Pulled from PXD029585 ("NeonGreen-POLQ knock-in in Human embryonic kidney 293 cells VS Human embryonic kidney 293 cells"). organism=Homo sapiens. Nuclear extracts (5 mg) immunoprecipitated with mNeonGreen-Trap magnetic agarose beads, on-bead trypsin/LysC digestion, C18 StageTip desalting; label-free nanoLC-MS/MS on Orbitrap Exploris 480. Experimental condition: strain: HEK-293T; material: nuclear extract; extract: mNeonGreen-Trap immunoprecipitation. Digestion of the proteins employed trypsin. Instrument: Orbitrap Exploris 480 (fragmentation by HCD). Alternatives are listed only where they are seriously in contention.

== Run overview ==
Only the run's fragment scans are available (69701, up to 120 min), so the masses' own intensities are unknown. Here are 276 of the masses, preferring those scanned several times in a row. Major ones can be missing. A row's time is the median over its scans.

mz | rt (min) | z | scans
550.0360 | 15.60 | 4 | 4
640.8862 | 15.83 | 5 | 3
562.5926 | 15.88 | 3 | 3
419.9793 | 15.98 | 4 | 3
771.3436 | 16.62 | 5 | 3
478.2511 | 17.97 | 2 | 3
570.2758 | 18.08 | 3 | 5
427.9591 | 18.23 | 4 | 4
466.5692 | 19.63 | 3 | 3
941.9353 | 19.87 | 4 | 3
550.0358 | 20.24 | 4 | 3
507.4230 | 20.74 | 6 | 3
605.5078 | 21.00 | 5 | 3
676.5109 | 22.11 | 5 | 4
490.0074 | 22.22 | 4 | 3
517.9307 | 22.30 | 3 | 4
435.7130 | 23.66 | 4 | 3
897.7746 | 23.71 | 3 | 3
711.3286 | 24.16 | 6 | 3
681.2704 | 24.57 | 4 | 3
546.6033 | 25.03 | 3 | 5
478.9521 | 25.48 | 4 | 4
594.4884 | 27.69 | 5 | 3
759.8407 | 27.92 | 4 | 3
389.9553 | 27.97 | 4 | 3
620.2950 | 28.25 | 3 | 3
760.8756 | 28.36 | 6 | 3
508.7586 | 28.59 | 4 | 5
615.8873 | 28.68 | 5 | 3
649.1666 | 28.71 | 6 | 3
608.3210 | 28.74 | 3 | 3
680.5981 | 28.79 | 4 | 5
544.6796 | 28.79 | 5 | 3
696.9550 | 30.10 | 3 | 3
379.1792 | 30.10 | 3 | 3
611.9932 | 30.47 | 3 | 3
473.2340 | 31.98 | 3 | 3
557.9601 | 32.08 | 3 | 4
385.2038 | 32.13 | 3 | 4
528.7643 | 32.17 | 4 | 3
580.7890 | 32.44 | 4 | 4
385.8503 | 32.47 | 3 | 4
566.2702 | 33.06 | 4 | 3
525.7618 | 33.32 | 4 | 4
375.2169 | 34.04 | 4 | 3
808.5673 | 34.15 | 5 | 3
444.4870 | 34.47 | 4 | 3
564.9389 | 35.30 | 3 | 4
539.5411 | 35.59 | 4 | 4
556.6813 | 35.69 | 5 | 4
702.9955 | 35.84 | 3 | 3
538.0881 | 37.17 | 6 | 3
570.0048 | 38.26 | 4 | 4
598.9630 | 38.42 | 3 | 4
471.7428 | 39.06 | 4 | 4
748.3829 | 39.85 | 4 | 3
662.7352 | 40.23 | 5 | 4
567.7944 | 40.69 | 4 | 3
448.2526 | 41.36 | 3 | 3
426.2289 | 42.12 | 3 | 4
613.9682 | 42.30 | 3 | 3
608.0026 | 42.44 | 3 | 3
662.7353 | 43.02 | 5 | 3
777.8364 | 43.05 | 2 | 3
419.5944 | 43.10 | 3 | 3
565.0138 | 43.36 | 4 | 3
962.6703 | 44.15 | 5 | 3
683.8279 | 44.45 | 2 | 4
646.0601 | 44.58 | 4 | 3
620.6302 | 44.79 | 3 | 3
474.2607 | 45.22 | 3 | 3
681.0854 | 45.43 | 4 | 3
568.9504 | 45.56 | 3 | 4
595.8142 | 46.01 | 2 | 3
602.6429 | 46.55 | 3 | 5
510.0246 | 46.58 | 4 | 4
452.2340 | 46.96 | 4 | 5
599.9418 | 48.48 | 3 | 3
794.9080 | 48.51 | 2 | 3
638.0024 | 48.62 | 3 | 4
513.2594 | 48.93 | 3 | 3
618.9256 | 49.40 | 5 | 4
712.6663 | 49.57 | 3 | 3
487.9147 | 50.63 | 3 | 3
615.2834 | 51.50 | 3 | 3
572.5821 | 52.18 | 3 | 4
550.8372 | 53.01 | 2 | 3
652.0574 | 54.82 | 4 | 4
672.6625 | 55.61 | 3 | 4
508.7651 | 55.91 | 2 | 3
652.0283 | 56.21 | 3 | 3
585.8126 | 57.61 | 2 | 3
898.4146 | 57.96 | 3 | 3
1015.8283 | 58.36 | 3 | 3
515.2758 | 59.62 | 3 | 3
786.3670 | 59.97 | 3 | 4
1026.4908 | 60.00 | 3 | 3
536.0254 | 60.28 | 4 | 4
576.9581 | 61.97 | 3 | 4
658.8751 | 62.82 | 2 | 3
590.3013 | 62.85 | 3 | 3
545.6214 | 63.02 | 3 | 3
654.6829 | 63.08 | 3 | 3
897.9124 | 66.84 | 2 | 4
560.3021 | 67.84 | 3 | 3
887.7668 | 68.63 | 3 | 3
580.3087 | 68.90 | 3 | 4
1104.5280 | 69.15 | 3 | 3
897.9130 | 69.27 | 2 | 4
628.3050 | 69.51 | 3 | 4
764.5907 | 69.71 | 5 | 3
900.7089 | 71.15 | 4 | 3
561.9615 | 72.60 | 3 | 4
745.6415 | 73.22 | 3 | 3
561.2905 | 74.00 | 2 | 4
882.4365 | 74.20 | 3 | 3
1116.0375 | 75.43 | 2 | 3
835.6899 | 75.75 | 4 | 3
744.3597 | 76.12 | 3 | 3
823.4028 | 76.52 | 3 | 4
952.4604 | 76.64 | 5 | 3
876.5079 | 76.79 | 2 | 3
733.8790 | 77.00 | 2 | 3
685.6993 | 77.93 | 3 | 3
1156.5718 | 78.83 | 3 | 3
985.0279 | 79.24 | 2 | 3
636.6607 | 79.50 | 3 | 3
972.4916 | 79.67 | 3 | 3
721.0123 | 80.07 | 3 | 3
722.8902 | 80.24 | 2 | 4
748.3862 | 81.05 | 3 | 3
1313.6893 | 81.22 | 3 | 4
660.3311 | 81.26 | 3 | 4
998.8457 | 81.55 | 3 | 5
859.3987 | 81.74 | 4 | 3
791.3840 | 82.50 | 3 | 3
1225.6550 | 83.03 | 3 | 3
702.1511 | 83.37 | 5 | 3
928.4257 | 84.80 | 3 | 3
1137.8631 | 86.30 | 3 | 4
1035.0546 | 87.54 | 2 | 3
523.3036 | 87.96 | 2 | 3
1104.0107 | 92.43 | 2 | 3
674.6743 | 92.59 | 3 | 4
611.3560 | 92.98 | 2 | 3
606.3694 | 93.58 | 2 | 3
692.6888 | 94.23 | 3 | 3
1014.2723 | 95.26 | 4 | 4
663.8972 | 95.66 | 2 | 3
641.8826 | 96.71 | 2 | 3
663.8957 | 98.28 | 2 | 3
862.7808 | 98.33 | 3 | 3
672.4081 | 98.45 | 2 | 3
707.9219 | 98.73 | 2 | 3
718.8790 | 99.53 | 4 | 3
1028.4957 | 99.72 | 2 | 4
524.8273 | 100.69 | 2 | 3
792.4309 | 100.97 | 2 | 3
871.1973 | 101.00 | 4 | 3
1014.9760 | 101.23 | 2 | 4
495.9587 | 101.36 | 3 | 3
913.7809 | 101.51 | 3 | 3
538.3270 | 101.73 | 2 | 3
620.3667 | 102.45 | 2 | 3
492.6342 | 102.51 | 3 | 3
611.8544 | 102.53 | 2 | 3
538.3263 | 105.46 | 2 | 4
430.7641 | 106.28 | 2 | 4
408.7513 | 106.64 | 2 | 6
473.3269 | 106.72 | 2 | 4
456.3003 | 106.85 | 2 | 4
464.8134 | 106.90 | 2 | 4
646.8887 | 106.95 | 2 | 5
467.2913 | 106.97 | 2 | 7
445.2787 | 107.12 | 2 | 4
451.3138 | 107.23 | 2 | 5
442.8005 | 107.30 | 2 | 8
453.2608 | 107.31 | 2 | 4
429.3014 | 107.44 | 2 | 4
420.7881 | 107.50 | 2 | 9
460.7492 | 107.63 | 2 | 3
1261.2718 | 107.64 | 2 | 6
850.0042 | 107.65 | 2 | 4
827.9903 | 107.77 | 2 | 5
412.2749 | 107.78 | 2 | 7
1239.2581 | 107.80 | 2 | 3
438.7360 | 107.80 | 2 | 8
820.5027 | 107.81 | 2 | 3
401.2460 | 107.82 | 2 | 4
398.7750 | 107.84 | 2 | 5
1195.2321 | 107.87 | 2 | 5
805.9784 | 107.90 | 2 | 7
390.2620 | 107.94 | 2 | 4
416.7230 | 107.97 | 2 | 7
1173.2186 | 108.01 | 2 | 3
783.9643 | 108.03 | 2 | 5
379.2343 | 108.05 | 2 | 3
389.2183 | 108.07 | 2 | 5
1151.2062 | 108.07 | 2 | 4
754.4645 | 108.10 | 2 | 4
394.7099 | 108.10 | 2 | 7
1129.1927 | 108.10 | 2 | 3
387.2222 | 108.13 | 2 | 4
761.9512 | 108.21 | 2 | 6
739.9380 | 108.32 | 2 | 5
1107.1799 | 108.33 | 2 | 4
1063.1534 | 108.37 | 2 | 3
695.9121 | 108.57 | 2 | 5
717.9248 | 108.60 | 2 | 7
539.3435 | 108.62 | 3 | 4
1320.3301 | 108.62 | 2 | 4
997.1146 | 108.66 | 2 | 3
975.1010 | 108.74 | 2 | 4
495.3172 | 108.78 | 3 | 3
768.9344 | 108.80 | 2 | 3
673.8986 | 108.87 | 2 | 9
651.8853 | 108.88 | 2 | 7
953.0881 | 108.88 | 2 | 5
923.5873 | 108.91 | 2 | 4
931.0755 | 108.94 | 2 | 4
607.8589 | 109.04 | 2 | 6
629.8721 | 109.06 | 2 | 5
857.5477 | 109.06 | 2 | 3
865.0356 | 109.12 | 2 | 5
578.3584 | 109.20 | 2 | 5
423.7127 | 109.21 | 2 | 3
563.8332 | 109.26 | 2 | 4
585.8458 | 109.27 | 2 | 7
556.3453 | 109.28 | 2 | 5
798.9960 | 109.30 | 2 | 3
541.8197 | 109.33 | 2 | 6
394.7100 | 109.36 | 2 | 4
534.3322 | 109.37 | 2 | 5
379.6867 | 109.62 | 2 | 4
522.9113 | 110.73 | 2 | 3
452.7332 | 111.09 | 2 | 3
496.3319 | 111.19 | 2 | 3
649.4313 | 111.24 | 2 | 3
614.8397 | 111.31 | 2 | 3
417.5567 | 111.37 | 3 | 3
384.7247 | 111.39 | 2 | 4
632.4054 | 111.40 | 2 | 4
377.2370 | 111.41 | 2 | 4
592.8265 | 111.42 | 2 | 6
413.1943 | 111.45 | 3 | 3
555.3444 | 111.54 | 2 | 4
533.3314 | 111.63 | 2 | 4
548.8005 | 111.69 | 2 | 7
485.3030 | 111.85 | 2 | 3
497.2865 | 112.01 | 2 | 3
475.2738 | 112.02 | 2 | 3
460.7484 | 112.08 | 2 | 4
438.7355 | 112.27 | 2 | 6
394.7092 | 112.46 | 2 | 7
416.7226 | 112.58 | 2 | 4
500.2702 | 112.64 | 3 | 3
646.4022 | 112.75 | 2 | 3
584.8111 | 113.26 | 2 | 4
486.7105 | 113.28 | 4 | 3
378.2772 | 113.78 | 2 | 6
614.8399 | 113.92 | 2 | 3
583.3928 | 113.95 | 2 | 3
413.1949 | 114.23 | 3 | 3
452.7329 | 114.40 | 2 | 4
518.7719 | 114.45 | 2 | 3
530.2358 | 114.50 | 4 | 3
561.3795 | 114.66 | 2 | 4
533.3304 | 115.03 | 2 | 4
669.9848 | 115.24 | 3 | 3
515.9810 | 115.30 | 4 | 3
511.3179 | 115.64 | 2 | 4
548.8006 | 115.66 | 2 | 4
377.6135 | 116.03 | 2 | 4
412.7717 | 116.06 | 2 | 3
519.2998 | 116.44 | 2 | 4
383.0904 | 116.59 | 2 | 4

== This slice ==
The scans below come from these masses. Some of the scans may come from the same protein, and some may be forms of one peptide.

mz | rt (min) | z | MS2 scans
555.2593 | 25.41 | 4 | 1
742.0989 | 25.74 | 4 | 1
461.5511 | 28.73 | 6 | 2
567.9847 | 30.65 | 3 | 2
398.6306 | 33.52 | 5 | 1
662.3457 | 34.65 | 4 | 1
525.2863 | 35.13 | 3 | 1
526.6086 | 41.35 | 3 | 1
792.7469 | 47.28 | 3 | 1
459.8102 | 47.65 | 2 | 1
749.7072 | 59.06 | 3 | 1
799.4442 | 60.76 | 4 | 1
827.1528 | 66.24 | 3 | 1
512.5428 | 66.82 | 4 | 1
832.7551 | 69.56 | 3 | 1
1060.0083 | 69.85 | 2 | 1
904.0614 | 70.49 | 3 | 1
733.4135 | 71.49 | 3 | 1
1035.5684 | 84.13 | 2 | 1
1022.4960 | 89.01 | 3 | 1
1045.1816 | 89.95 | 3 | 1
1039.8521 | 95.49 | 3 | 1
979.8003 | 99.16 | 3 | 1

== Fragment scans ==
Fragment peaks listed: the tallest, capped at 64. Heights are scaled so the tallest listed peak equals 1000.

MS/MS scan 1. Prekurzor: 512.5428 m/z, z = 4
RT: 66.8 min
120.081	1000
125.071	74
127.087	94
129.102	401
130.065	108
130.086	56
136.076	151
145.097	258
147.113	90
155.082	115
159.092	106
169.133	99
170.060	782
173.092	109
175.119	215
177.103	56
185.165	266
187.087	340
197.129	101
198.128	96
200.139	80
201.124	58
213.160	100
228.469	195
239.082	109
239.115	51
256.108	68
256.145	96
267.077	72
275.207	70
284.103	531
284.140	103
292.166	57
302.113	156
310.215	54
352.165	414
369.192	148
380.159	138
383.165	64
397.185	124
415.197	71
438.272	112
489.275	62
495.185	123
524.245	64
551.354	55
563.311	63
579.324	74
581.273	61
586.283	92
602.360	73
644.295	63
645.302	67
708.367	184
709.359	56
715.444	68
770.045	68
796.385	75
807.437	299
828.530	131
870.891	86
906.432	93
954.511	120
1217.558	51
Peak labels: 129.102 [y1-H2O], 130.086 [y1-NH3], 136.076 [Imm-Y], 147.113 [y1], 159.092 [Imm-W], 185.165 [a2], 213.160 [b2], 275.207 [y2], 310.215 [b3], 438.272 [y3], 489.275 [y8-H2O++], 551.354 [y4]
Best hit: LVPWVDTIKESDIIYKK (prob. 90%)
Likely interfering peptide: ATAGDTHLGGEDFDNRLVNHFVEEFKR [z=6] - 173.092 [b2], 175.119 [y1], 579.324 [y4], 708.367 [y5], 807.437 [y6], 954.511 [y7]

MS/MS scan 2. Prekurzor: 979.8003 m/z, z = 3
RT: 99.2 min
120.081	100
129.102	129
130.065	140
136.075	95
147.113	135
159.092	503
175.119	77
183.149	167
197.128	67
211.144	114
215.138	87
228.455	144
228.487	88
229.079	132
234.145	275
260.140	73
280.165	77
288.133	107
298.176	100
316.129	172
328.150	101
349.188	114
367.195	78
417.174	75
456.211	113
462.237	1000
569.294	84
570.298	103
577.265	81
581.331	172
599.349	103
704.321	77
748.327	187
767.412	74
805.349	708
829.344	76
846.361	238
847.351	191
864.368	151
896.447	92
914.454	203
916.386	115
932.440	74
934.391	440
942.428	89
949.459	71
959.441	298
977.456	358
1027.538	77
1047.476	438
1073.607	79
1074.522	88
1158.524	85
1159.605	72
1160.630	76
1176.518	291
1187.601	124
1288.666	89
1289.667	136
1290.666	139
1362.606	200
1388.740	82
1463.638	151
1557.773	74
Peak labels: 120.081 [Imm-F], 129.102 [y1-H2O], 147.113 [y1], 159.092 [Imm-W], 183.149 [internal-IP-CO], 197.128 [internal-TI-H2O], 211.144 [internal-IP], 215.138 [internal-TI], 234.145 [y2], 260.140 [internal-TW-CO], 280.165 [internal-PIS-H2O], 288.133 [internal-TW], 298.176 [internal-PIS], 316.129 [internal-WE], 417.174 [internal-TWE], 462.237 [y4], 577.265 [y5], 748.327 [y7], 805.349 [y8], 846.361 [b8-H2O], 847.351 [b8-NH3], 864.368 [b8], 916.386 [y9-H2O], 932.440 [y17++], 934.391 [y9], 949.459 [a9], 959.441 [b9-H2O], 977.456 [b9], 1047.476 [y10], 1159.605 [a11], 1176.518 [y11], 1187.601 [b11], 1362.606 [y12], 1463.638 [y13], 1557.773 [b15-H2O]
Best hit: IGEDFSNTIPISSLTWELEGGNDPMSK (prob. 99%)

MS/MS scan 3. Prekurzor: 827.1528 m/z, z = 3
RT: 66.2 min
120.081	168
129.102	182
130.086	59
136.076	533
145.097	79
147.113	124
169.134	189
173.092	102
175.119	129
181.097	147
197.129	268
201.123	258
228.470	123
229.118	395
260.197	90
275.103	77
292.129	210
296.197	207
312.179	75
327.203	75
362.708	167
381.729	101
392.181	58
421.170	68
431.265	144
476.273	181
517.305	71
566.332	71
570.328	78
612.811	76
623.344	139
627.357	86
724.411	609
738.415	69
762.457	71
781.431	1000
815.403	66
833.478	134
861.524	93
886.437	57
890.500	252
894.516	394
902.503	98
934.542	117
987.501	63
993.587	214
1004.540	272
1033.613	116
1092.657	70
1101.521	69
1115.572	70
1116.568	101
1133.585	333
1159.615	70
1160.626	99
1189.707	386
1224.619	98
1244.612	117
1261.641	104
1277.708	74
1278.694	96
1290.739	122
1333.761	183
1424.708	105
Peak labels: 145.097 [a2], 173.092 [b2], 175.119 [y1], 296.197 [internal-PVV], 327.203 [internal-PTK], 362.708 [y7++], 517.305 [b11++], 566.332 [internal-PTKAPA], 570.328 [b6], 627.357 [y6], 724.411 [y7], 738.415 [b8], 781.431 [y8], 894.516 [y9], 934.542 [b10], 993.587 [y10], 1033.613 [b11], 1092.657 [y11], 1189.707 [y12], 1290.739 [b14], 1333.761 [y14]
Best hit: ATPTKAPAPVVLGSPVVLGPPVGQAR (prob. 99%)

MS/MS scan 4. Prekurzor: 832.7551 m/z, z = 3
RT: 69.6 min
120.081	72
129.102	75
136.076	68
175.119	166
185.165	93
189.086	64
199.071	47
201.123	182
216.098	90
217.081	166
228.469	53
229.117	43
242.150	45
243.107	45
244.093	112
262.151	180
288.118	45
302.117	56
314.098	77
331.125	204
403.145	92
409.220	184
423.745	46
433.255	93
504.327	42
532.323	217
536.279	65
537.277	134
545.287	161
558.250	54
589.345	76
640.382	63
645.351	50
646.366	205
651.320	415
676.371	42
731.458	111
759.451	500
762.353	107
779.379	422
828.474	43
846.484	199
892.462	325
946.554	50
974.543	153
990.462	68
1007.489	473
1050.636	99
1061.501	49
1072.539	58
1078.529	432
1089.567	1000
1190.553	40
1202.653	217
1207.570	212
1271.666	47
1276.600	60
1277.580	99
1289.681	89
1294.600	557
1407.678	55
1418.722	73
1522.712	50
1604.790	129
Peak labels: 120.081 [Imm-F], 136.076 [Imm-Y], 175.119 [y1], 189.086 [internal-SE-CO], 199.071 [internal-SE-H2O], 201.123 [internal-LS], 216.098 [internal-SQ], 217.081 [internal-SE], 229.117 [internal-DI], 242.150 [internal-LQ], 243.107 [internal-QN], 244.093 [internal-QD], 262.151 [y2], 288.118 [internal-SEA], 331.125 [internal-SQD], 403.145 [internal-SEAD], 409.220 [y3], 423.745 [b8++], 433.255 [b3], 504.327 [a4], 532.323 [b4], 536.279 [b10-H2O++], 537.277 [y4], 545.287 [b10++], 589.345 [b5], 645.351 [b12++], 646.366 [b6], 651.320 [y5], 731.458 [a7], 759.451 [b7], 762.353 [y6-NH3], 779.379 [y6], 828.474 [b8-H2O], 846.484 [b8], 892.462 [y7], 974.543 [b9], 990.462 [y8-NH3], 1007.489 [y8], 1061.501 [y9-NH3], 1072.539 [b10-NH3], 1078.529 [y9], 1089.567 [b10], 1190.553 [y10-NH3], 1202.653 [b11], 1207.570 [y10], 1271.666 [b12-H2O], 1276.600 [y11-H2O], 1277.580 [y11-NH3], 1289.681 [b12], 1294.600 [y11], 1407.678 [y12], 1418.722 [b13], 1522.712 [y13], 1604.790 [b15]
Best hit: RLYVGGLSQDISEADLQNQFSR (prob. 99%)

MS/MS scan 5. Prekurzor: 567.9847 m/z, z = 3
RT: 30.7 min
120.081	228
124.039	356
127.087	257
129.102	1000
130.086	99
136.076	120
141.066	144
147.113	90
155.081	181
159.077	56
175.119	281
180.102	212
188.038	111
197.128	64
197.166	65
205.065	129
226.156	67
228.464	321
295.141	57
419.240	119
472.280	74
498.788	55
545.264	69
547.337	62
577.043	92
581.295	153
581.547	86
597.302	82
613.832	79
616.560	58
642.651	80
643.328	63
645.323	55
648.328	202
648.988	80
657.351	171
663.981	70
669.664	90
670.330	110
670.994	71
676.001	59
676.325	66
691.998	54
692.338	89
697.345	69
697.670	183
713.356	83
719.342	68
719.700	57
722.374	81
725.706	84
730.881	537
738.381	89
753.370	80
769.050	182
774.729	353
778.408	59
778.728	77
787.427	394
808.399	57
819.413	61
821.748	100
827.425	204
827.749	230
Peak labels: 120.081 [Imm-F], 175.119 [y1], 498.788 [y8++], 613.832 [y10++], 657.351 [y11++], 722.374 [y12-NH3++], 730.881 [y12++], 787.427 [y13++]
Best hit: KLFSTETSLQVHRR (prob. 90%)

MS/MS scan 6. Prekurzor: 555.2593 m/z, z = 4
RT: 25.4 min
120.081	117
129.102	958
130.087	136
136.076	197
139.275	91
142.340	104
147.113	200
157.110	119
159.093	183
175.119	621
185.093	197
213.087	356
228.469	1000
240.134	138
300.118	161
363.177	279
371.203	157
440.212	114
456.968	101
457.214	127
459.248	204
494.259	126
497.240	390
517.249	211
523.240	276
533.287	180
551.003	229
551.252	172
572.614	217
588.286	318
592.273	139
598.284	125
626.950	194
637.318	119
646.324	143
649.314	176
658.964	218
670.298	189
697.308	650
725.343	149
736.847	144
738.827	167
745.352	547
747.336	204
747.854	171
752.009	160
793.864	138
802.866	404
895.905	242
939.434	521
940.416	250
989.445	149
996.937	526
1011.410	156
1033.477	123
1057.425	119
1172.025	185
Peak labels: 120.081 [Imm-F], 159.093 [Imm-W], 175.119 [y1], 185.093 [internal-PD-CO], 213.087 [internal-PD], 300.118 [internal-PDS], 363.177 [y5++], 440.212 [y7++], 457.214 [internal-GNRE], 459.248 [y3], 497.240 [y13+++], 517.249 [y9++], 551.003 [prec-NH3++++], 551.252 [prec-NH3++++ 13C], 588.286 [y4], 670.298 [b12++], 697.308 [y18+++], 725.343 [y5], 736.847 [y13-NH3++], 738.827 [b14-NH3++], 745.352 [y13++], 747.336 [b14++], 793.864 [y14-H2O++], 802.866 [y14++], 895.905 [y15++], 939.434 [y16++], 940.416 [b17-NH3++], 996.937 [y17++], 1033.477 [y9]
Best hit: KPDSWDGNREPGPGHEHFR (prob. 99%)

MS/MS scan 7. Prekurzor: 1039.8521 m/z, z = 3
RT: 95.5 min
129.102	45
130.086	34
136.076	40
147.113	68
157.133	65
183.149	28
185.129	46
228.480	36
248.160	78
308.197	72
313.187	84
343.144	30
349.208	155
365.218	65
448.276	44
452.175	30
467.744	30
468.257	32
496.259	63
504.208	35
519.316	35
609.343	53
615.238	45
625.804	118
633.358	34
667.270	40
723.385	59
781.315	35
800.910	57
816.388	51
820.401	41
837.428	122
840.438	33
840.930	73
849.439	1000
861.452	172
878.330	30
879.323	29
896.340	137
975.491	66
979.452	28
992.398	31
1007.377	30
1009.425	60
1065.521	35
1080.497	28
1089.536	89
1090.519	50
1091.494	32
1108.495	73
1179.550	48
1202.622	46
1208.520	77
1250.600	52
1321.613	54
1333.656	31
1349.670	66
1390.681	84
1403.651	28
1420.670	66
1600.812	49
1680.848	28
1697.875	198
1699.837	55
Peak labels: 129.102 [y1-H2O], 130.086 [y1-NH3], 136.076 [Imm-Y], 147.113 [y1], 157.133 [a2], 185.129 [b2], 248.160 [y2], 308.197 [internal-PPI], 313.187 [b3], 343.144 [internal-NPM], 349.208 [y3], 365.218 [internal-PPIG], 448.276 [y4], 496.259 [internal-PPIGM], 504.208 [internal-PDAGY], 519.316 [y5], 609.343 [internal-PPIGML], 633.358 [y6], 667.270 [internal-PDAGYY], 800.910 [y15++], 816.388 [b8], 840.438 [y16-H2O++], 840.930 [y16-NH3++], 849.439 [y16++], 861.452 [y8], 975.491 [y9], 979.452 [b9], 1089.536 [y10], 1202.622 [y11], 1208.520 [b11], 1321.613 [b12], 1333.656 [y12], 1390.681 [y13], 1403.651 [b13-NH3], 1420.670 [b13], 1600.812 [y15], 1680.848 [y16-NH3], 1697.875 [y16]
Best hit: AIQPDAGYYNDLVPPIGMLNNPMNAVTTK (prob. 99%)

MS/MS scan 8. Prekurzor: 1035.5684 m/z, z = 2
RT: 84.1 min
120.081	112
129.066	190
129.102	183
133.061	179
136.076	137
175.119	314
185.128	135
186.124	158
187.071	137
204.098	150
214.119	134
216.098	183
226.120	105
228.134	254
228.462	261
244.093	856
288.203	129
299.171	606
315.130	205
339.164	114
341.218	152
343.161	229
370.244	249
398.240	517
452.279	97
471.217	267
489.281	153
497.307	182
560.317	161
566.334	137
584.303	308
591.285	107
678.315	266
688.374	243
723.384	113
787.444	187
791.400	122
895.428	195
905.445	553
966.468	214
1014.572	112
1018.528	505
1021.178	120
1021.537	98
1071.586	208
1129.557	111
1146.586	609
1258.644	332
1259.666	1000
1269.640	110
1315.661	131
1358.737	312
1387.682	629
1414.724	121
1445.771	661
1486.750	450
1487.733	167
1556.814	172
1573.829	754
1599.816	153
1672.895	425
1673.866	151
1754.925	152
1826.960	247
Peak labels: 175.119 [y1], 185.128 [b2], 186.124 [internal-NV-CO], 214.119 [internal-NV], 216.098 [internal-QS], 228.134 [internal-LN], 299.171 [b3], 341.218 [internal-VLQ], 370.244 [a4], 398.240 [b4], 497.307 [b5], 591.285 [y5], 678.315 [y6], 723.384 [y13++], 791.400 [y7], 905.445 [y8], 1018.528 [y9], 1129.557 [y10-NH3], 1146.586 [y10], 1259.666 [y11], 1358.737 [y12], 1445.771 [y13], 1556.814 [y14-NH3], 1573.829 [y14], 1672.895 [y15], 1754.925 [y16-NH3]
Best hit: ALNVVQSVLQINLSNSTNR (prob. 99%)

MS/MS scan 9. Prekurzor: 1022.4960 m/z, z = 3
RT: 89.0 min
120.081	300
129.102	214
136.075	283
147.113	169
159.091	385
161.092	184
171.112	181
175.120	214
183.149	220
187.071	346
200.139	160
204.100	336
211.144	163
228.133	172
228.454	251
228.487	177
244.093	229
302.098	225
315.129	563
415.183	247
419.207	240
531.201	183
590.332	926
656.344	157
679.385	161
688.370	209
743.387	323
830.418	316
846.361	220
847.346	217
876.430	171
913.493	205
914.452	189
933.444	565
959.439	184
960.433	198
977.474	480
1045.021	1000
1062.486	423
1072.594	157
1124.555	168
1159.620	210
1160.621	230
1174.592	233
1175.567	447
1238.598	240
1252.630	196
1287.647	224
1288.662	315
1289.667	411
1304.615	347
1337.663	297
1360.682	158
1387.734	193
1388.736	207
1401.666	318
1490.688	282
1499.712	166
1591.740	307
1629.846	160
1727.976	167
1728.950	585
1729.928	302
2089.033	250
Against scan 2, this peptide measures about 128.09 Da heavier. Recurring here: scan 2's b9 and y1. Shifted by that mass: that scan's y4 to 590.332 (y5 here), y7 to 876.430 (y8 here), y8 to 933.444 (y9 here), y9 to 1062.486 (y10 here), y10 to 1175.567 (y11 here).
Peak labels: 120.081 [Imm-F], 129.102 [y1-H2O], 147.113 [y1], 159.091 [Imm-W], 171.112 [b2], 183.149 [internal-IP-CO], 187.071 [internal-GE], 211.144 [internal-IP], 244.093 [internal-EGG], 302.098 [internal-GED], 415.183 [b4], 590.332 [y5], 846.361 [b8-H2O], 847.346 [b8-NH3], 876.430 [y8], 933.444 [y9], 959.439 [b9-H2O], 960.433 [b9-NH3], 977.474 [b9], 1045.021 [y19++], 1062.486 [y10], 1175.567 [y11], 1252.630 [y23++], 1304.615 [y12], 1490.688 [y13], 1591.740 [y14], 2089.033 [y19]
Best hit: IGEDFSNTIPISSLTWELEGGNDPMSKK (prob. 90%)
Likely interfering peptide: ATENDIYNFFSPLNPM[Oxidation]R [z=2] - 175.120 [y1], 419.207 [y3], 531.201 [b5], 743.387 [y6], 830.418 [y7], 1124.555 [y9], 1238.598 [y10], 1401.666 [y11]

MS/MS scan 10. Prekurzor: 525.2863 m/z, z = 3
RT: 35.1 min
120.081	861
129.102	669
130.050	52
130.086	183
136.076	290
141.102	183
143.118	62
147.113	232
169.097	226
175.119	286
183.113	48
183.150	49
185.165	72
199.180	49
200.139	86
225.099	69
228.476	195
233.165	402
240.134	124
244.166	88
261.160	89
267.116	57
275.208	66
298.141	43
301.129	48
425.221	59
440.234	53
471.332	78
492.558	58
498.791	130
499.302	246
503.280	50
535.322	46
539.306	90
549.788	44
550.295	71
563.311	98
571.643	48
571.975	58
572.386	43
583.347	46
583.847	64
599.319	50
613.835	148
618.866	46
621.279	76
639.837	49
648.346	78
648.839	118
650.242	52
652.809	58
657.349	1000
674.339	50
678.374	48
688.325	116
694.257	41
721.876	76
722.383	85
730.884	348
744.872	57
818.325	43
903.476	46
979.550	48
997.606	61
Compared with scan 5, the neutral mass is about 128.10 Da lighter. Shared peaks include that scan's y1, y8++, y10++, y11++ and y12++.
Peak labels: 120.081 [Imm-F], 175.119 [y1], 233.165 [a2], 261.160 [b2], 498.791 [y8++], 563.311 [y9++], 613.835 [y10++], 648.346 [y11-H2O++], 648.839 [y11-NH3++], 657.349 [y11++], 678.374 [y5-NH3], 721.876 [y12-H2O++], 722.383 [y12-H2O++ 13C], 730.884 [y12++], 979.550 [y8-NH3]
Best hit: LFSTETSLQVHRR (prob. 99%)

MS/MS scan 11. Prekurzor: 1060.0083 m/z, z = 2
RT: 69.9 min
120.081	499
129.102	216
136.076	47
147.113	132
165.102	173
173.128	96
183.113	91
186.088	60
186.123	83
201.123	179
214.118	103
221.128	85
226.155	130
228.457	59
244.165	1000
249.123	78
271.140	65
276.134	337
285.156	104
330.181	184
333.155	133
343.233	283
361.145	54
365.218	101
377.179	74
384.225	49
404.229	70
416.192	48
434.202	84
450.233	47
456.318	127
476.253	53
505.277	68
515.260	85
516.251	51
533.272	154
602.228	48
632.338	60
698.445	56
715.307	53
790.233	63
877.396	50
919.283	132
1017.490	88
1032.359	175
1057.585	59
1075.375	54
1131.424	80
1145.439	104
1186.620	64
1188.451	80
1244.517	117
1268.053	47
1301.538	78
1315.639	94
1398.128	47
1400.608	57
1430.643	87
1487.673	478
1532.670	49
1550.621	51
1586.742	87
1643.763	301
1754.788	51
Peak labels: 120.081 [Imm-F], 129.102 [y1-H2O], 147.113 [y1], 173.128 [a2], 183.113 [b2-H2O], 186.088 [internal-QG], 201.123 [b2], 214.118 [internal-GVG], 221.128 [internal-TF-CO], 226.155 [y2-H2O], 244.165 [y2], 249.123 [internal-TF], 276.134 [internal-FQ], 285.156 [internal-QGV], 330.181 [b3-H2O], 333.155 [internal-FQG], 343.233 [y3], 377.179 [internal-TFQ], 434.202 [internal-TFQG], 456.318 [y4], 476.253 [b4], 505.277 [a5], 515.260 [b5-H2O], 533.272 [b5], 632.338 [b6], 698.445 [y6], 1430.643 [y12], 1487.673 [y13], 1550.621 [b14], 1586.742 [y14], 1643.763 [y15], 1754.788 [y16-NH3]
Best hit: VTFQGVGDEEDEDEIIVPK (prob. 99%)

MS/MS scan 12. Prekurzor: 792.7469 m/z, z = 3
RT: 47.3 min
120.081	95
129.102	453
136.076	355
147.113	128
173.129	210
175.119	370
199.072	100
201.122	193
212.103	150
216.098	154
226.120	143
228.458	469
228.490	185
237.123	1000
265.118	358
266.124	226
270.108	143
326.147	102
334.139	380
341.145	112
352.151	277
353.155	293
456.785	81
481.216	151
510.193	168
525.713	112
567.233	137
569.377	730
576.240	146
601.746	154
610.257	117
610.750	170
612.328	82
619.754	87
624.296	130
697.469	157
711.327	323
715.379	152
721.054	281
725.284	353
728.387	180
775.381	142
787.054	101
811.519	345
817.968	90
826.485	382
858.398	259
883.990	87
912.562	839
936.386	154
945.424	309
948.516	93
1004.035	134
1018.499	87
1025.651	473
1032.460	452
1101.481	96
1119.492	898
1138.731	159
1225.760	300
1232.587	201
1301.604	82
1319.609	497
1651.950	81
Peak labels: 175.119 [y1], 199.072 [b2-NH3], 216.098 [b2], 326.147 [internal-PNN], 353.155 [b3], 456.785 [y8++], 481.216 [b4], 510.193 [internal-HQED], 525.713 [b9++], 567.233 [b10-H2O++], 569.377 [y5], 576.240 [b10++], 610.257 [b5], 610.750 [b11-H2O++], 619.754 [b11++], 697.469 [y6], 721.054 [y19+++], 725.284 [b6], 811.519 [y7], 817.968 [y15-NH3++], 826.485 [y15++], 883.990 [y16++], 912.562 [y8], 936.386 [b8], 948.516 [y17++], 1004.035 [y18-NH3++], 1025.651 [y9], 1138.731 [y10], 1225.760 [y11], 1651.950 [y15]
Best hit: SQHQEDPNNTSLLTNKPALLR (prob. 99%)

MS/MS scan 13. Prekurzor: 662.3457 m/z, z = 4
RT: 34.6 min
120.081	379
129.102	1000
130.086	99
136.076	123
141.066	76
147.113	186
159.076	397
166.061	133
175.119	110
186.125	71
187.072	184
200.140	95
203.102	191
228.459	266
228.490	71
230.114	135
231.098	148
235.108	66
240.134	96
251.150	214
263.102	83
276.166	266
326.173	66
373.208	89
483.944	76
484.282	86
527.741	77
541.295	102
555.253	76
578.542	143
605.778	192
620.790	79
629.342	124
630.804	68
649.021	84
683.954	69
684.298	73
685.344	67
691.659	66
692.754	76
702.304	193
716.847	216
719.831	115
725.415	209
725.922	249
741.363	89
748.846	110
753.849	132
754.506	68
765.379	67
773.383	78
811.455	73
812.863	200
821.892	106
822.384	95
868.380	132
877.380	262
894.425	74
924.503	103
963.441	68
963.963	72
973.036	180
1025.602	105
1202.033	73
Peak labels: 129.102 [y1-H2O], 130.086 [y1-NH3], 147.113 [y1], 159.076 [a2], 187.072 [b2], 230.114 [internal-AGT], 326.173 [internal-PVE], 373.208 [y3], 483.944 [y13+++], 484.282 [y13+++ 13C], 541.295 [y5], 649.021 [y18+++], 684.298 [b7-H2O], 702.304 [b7], 725.415 [y13++], 725.922 [y13++ 13C], 811.455 [y15++], 924.503 [y17++], 973.036 [y18++], 1025.602 [y9]
Best hit: DAGTDKNPPETAPVEVVEKKPAPEK (prob. 90%)

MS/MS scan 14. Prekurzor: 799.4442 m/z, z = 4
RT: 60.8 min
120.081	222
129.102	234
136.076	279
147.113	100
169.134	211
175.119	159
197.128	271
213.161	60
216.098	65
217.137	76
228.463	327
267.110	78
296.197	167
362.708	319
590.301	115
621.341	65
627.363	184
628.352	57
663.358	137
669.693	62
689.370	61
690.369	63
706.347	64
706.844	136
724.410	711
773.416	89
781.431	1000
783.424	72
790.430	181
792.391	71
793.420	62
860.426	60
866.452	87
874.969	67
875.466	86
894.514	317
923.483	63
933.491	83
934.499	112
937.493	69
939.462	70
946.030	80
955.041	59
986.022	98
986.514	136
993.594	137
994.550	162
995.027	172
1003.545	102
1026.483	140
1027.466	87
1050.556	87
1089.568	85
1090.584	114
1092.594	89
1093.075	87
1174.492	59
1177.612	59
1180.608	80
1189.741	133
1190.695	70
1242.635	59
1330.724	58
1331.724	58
Against scan 3, the neutral mass is about 715.31 Da heavier. Shared peaks include that scan's y1, y6, y7, y7++, y8, y9 and y10. Moved by the same mass, divided by the ion's charge: scan 3's b11++ to 874.969 (b16++ here).
Peak labels: 169.134 [internal-PV-CO], 175.119 [y1], 197.128 [internal-PV], 213.161 [internal-VL], 296.197 [internal-PVV], 362.708 [y7++], 621.341 [b17+++], 627.363 [y6], 690.369 [b6-NH3], 724.410 [y7], 781.431 [y8], 790.430 [b7-H3PO4], 866.452 [b16-NH3++], 874.969 [b16++], 875.466 [b16++ 13C], 894.514 [y9], 993.594 [y10], 995.027 [b19-NH3++], 1003.545 [b19++], 1092.594 [b21-H2O++], 1093.075 [b21-NH3++]
Best hit: QTHLRAT[Phospho]PTKAPAPVVLGSPVVLGPPVGQAR (prob. 70%) / QTHLRATPTKAPAPVVLGS[Phospho]PVVLGPPVGQAR (prob. 10%) / QTHLRATPT[Phospho]KAPAPVVLGSPVVLGPPVGQAR (prob. 5%)

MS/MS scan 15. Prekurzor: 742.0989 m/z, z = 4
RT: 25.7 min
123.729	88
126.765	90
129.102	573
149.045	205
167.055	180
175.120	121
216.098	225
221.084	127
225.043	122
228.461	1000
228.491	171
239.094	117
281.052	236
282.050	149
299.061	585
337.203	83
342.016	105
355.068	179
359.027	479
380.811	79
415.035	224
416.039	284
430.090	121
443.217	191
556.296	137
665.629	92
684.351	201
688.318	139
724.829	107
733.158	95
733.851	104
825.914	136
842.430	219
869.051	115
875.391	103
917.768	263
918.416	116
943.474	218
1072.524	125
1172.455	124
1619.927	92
Peak labels: 175.120 [y1], 216.098 [b2], 443.217 [y3], 556.296 [y4], 684.351 [y5], 825.914 [y14++], 842.430 [y7], 943.474 [y8], 1072.524 [y9]
Best hit: SQKDEESSEGTHHAKEIETTGQIMHR (prob. 90%)

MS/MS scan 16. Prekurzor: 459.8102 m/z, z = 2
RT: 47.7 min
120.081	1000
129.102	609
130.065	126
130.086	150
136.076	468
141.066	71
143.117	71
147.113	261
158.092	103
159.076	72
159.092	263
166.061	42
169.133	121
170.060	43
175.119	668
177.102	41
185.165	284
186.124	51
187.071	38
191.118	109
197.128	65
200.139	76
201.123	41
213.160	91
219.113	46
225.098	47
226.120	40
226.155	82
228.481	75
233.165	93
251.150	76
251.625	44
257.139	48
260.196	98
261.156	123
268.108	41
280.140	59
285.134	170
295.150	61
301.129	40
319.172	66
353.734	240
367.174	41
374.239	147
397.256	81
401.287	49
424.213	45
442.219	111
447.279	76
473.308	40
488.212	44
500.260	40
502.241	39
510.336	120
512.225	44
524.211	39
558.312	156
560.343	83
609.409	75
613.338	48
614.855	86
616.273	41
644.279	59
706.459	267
Peak labels: 129.102 [y1-H2O], 130.086 [y1-NH3], 147.113 [y1], 185.165 [a2], 213.160 [b2], 260.196 [y2], 353.734 [y6++], 397.256 [y3], 510.336 [y4], 609.409 [y5], 706.459 [y6]
Best hit: VLPVLHLK (prob. 99%)
Likely interfering peptide: AAHSYNPKEFEWNLK [z=4] - 280.140 [b3], 367.174 [b4], 374.239 [y3], 644.279 [b6]

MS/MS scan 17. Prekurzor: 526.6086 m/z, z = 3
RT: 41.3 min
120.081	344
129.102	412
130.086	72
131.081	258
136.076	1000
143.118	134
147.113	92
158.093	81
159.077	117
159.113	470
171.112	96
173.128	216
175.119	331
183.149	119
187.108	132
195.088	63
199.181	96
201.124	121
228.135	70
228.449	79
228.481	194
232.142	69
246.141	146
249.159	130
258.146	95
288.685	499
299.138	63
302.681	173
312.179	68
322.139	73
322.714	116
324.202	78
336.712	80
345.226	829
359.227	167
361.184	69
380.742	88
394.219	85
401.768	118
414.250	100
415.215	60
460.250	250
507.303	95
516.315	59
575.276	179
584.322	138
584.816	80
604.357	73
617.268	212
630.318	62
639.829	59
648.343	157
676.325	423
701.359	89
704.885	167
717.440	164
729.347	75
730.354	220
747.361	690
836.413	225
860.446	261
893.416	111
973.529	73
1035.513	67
Peak labels: -
Best hit: unassigned

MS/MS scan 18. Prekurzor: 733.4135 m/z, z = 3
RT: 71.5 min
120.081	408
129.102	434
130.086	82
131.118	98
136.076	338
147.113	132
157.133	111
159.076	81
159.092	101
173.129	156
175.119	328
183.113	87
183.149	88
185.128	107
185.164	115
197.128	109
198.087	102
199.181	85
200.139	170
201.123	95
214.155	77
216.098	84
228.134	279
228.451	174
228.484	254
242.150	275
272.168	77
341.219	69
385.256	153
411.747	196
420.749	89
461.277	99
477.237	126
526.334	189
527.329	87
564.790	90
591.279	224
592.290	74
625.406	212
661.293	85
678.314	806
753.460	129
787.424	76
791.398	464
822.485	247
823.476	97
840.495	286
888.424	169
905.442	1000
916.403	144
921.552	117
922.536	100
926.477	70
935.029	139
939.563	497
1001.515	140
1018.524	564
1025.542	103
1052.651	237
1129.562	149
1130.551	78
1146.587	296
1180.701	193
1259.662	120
Against scan 8, this peptide measures about 128.10 Da heavier. Recurring here: scan 8's y1, y5, y6, y7, y8, y9, y10 and y11. Moved by the same mass, divided by the ion's charge: that scan's b4 to 526.334 (b5 here), b5 to 625.406 (b6 here), y13++ to 787.424 (y14++ here).
Peak labels: 157.133 [internal-AL-CO], 173.129 [internal-LS-CO], 175.119 [y1], 183.113 [b2-NH3], 185.128 [internal-AL], 198.087 [internal-QS-H2O], 200.139 [b2], 201.123 [internal-LS], 214.155 [internal-LQ-CO], 216.098 [internal-QS], 228.134 [internal-LN], 242.150 [internal-LQ], 341.219 [internal-VLQ], 411.747 [b8-H2O++], 420.749 [b8++], 461.277 [b9-H2O++], 477.237 [y4], 526.334 [b5], 564.790 [y10-H2O++], 591.279 [y5], 625.406 [b6], 661.293 [y6-NH3], 678.314 [y6], 753.460 [b7], 787.424 [y14++], 791.398 [y7], 822.485 [b8-H2O], 823.476 [b8-NH3], 840.495 [b8], 888.424 [y8-NH3], 905.442 [y8], 921.552 [b9-H2O], 922.536 [b9-NH3], 939.563 [b9], 1018.524 [y9], 1052.651 [b10], 1129.562 [y10-NH3], 1146.587 [y10], 1180.701 [b11], 1259.662 [y11]
Best hit: KALNVVQSVLQINLSNSTNR (prob. 99%)

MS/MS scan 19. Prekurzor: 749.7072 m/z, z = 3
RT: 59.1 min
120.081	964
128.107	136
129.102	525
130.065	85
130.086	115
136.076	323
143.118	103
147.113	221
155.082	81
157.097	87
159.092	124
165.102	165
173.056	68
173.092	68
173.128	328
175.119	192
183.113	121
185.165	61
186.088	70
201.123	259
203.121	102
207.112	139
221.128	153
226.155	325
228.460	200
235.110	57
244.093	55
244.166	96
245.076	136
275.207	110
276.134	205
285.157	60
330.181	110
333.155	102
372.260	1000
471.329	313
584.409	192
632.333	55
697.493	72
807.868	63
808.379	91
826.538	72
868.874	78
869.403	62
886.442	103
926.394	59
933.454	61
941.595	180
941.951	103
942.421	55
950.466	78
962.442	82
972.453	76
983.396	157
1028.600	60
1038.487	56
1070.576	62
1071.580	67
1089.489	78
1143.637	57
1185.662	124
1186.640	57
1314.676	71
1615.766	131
Relative to scan 11, the neutral mass is about 128.10 Da heavier. Recurring here: scan 11's b2, b6 and y1. Moved by the same mass: that scan's y2 to 372.260 (y3 here), y3 to 471.329 (y4 here), y4 to 584.409 (y5 here), y6 to 826.538 (y7 here), y13 to 1615.766 (y14 here).
Peak labels: 120.081 [Imm-F], 129.102 [y1-H2O], 130.086 [y1-NH3], 147.113 [y1], 157.097 [internal-GV], 173.056 [internal-GD], 173.128 [a2], 183.113 [b2-H2O], 186.088 [internal-QG], 201.123 [b2], 226.155 [internal-PK], 245.076 [internal-DE], 275.207 [y2], 276.134 [internal-FQ], 285.157 [internal-QGV], 330.181 [b3-H2O], 333.155 [internal-FQG], 372.260 [y3], 471.329 [y4], 584.409 [y5], 632.333 [b6], 697.493 [y6], 808.379 [y14++], 826.538 [y7], 886.442 [y16++], 941.951 [y17-NH3++], 950.466 [y17++], 1314.676 [y11], 1615.766 [y14]
Best hit: VTFQGVGDEEDEDEIIVPKK (prob. 99%)

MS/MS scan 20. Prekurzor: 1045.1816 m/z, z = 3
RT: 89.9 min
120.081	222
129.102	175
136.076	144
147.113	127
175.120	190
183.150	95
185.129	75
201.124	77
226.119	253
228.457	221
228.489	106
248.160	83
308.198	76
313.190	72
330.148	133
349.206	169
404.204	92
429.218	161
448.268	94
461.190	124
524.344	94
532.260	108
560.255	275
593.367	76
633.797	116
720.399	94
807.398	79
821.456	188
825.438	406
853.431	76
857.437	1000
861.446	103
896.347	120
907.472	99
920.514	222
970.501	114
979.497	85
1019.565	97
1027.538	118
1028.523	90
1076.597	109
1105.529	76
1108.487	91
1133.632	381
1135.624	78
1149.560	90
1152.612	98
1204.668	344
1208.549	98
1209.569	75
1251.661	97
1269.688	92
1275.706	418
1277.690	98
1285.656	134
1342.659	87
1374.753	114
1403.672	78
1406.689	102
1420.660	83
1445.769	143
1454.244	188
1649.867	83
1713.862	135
Relative to scan 7, this peptide measures about 15.99 Da heavier. Shared peaks include scan 7's b2, b3, b13, y1, y2 and y3. Moved by the same mass, divided by the ion's charge: scan 7's y10 to 1105.529, y13 to 1406.689, y16 to 1713.862, y16++ to 857.437.
Peak labels: 129.102 [y1-H2O], 136.076 [Imm-Y], 147.113 [y1], 185.129 [b2], 248.160 [y2], 308.198 [internal-PPI], 313.190 [b3], 349.206 [y3], 825.438 [y16-CH4SO++], 857.437 [y16++], 1105.529 [y10], 1285.656 [y12-CH4SO], 1406.689 [y13], 1420.660 [b13], 1649.867 [y16-CH4SO], 1713.862 [y16]
Best hit: AIQPDAGYYNDLVPPIGMLNNPM[Oxidation]NAVTTK (prob. 50%) / AIQPDAGYYNDLVPPIGM[Oxidation]LNNPMNAVTTK (prob. 40%)

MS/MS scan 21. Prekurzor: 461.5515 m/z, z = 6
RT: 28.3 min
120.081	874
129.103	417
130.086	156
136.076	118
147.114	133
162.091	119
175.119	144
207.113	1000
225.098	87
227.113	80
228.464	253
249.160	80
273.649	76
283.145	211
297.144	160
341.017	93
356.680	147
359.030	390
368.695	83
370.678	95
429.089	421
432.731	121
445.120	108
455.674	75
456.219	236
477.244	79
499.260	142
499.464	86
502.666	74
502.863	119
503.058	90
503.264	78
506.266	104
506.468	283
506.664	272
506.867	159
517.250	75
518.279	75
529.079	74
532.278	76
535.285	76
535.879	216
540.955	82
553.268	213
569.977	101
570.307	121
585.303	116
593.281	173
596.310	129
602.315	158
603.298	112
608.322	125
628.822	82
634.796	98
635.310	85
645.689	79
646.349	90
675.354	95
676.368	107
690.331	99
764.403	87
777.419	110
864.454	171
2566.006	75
Peak labels: 120.081 [Imm-F], 175.119 [y1], 517.250 [y9++], 675.354 [b6]
Best hit: FEGGRKPDSWDGNREPGPGHEHFR (prob. 60%)

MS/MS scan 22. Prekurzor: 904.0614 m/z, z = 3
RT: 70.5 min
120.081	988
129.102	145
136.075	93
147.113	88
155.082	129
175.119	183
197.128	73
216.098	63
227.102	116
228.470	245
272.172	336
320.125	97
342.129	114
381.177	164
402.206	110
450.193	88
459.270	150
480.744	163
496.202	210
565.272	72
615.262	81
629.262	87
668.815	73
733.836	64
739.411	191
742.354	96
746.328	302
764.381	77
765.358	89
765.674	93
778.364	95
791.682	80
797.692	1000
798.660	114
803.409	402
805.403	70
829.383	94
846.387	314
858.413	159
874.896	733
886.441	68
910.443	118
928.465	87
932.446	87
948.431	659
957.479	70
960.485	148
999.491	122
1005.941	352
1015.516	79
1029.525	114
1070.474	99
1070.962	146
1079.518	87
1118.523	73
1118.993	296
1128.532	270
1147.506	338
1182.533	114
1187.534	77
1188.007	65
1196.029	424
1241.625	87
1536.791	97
Peak labels: 120.081 [Imm-F], 155.082 [internal-PG], 175.119 [y1], 227.102 [internal-PE], 320.125 [b3], 342.129 [internal-PED], 381.177 [internal-PGPE], 480.744 [y9++], 496.202 [internal-PGPED], 668.815 [y12++], 797.692 [y22+++], 846.387 [y15++], 874.896 [y16++], 948.431 [y17++], 960.485 [y9], 1005.941 [y18++], 1070.474 [y19++], 1118.993 [y20++], 1147.506 [y21++], 1196.029 [y22++]
Best hit: DGFPGPEDFGPEENFDASEEAAR[Methyl]GR (prob. 40%) / DGFPGPEDFGPEENFDASE[Methyl]EAARGR (prob. 25%) / DGFPGPEDFGPEENFDASEE[Methyl]AARGR (prob. 25%)

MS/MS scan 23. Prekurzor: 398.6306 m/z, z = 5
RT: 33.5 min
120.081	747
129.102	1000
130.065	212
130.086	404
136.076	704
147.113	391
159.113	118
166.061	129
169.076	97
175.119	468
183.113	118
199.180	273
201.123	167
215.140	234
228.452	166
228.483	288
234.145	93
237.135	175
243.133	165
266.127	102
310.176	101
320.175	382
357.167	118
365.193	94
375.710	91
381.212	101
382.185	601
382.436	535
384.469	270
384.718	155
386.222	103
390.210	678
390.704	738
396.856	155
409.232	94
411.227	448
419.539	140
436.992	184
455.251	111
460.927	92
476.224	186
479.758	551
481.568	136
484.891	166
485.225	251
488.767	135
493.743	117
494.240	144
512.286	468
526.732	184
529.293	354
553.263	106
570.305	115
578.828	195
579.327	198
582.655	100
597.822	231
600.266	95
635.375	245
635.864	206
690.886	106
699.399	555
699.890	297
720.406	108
Peak labels: 175.119 [y1], 199.180 [a2], 266.127 [internal-HAG], 320.175 [y8+++], 365.193 [internal-VHQ], 375.710 [y6++], 386.222 [y10+++], 409.232 [y3], 411.227 [y7++], 479.758 [y8++], 494.240 [internal-EVHQ], 512.286 [y13+++], 529.293 [y9++], 578.828 [y10++], 579.327 [y10++ 13C], 635.375 [y11++], 690.886 [y12-NH3++], 699.399 [y12++], 720.406 [b6]
Best hit: LLEVHQLVVHAGRQPHR (prob. 99%)

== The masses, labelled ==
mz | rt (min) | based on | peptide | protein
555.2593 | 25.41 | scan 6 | KPDSWDGNREPGPGHEHFR | WDR33
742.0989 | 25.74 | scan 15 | SQKDEESSEGTHHAKEIETTGQIMHR | NIPBL
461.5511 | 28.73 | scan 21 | FEGGRKPDSWDGNREPGPGHEHFR (uncertain) | WDR33, if the peptide is right
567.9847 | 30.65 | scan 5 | KLFSTETSLQVHRR | ZNF574
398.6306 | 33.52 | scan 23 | LLEVHQLVVHAGRQPHR | ZNF574
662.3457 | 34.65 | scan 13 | DAGTDKNPPETAPVEVVEKKPAPEK | SPEN
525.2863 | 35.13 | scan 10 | LFSTETSLQVHRR | ZNF574
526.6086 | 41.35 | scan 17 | no label | -
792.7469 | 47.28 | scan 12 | SQHQEDPNNTSLLTNKPALLR | NIPBL
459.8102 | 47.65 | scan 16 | VLPVLHLK | NOL8
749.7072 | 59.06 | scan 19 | VTFQGVGDEEDEDEIIVPKK | CD2BP2
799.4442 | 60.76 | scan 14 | QTHLRAT[Phospho]PTKAPAPVVLGSPVVLGPPVGQAR (site uncertain) | ZNF574
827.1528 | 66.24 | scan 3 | ATPTKAPAPVVLGSPVVLGPPVGQAR | ZNF574
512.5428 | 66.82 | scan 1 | LVPWVDTIKESDIIYKK | NIPBL
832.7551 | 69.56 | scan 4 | RLYVGGLSQDISEADLQNQFSR | NOL8
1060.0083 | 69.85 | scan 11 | VTFQGVGDEEDEDEIIVPK | CD2BP2
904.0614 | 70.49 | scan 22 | DGFPGPEDFGPEENFDASEEAAR[Methyl]GR (site uncertain) | WDR33
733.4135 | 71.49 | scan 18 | KALNVVQSVLQINLSNSTNR | NOL8
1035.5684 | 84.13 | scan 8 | ALNVVQSVLQINLSNSTNR | NOL8
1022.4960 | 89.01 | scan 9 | IGEDFSNTIPISSLTWELEGGNDPMSKK | NOL8
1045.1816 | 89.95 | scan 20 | AIQPDAGYYNDLVPPIGMLNNPM[Oxidation]NAVTTK (site uncertain) | WDR33
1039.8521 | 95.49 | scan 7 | AIQPDAGYYNDLVPPIGMLNNPMNAVTTK | WDR33
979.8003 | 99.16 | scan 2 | IGEDFSNTIPISSLTWELEGGNDPMSK | NOL8

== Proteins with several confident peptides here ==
- Scans 1, 12 and 15: 3 peptides of Nipped-B-like protein (NIPBL, Q6KC79). These scans cover residues 1694-1719, 2122-2142 and 2759-2775 of its 2804 residues.
- Scans 2, 4, 8, 9, 16 and 18: 6 peptides of Nucleolar protein 8 (NOL8, Q76FK4). These scans cover residues 9-30, 149-156, 178-205 and 914-933 of its 1167 residues.
- Scans 3, 5, 10, 14 and 23: 5 peptides of Zinc finger protein 574 (ZNF574, Q6ZN55). These scans cover residues 146-176, 621-637 and 745-758 of its 896 residues.
- Scans 6, 7, 20 and 22: 3 peptides of pre-mRNA 3' end processing protein WDR33 (WDR33, Q9C0J8). These scans cover residues 81-109, 1122-1146 and 1178-1196 of its 1336 residues. Scan 21 may belong here too.
- Scans 11 and 19: 2 peptides of CD2 antigen cytoplasmic tail-binding protein 2 (CD2BP2, O95400). These scans cover residues 6-25 of its 341 residues.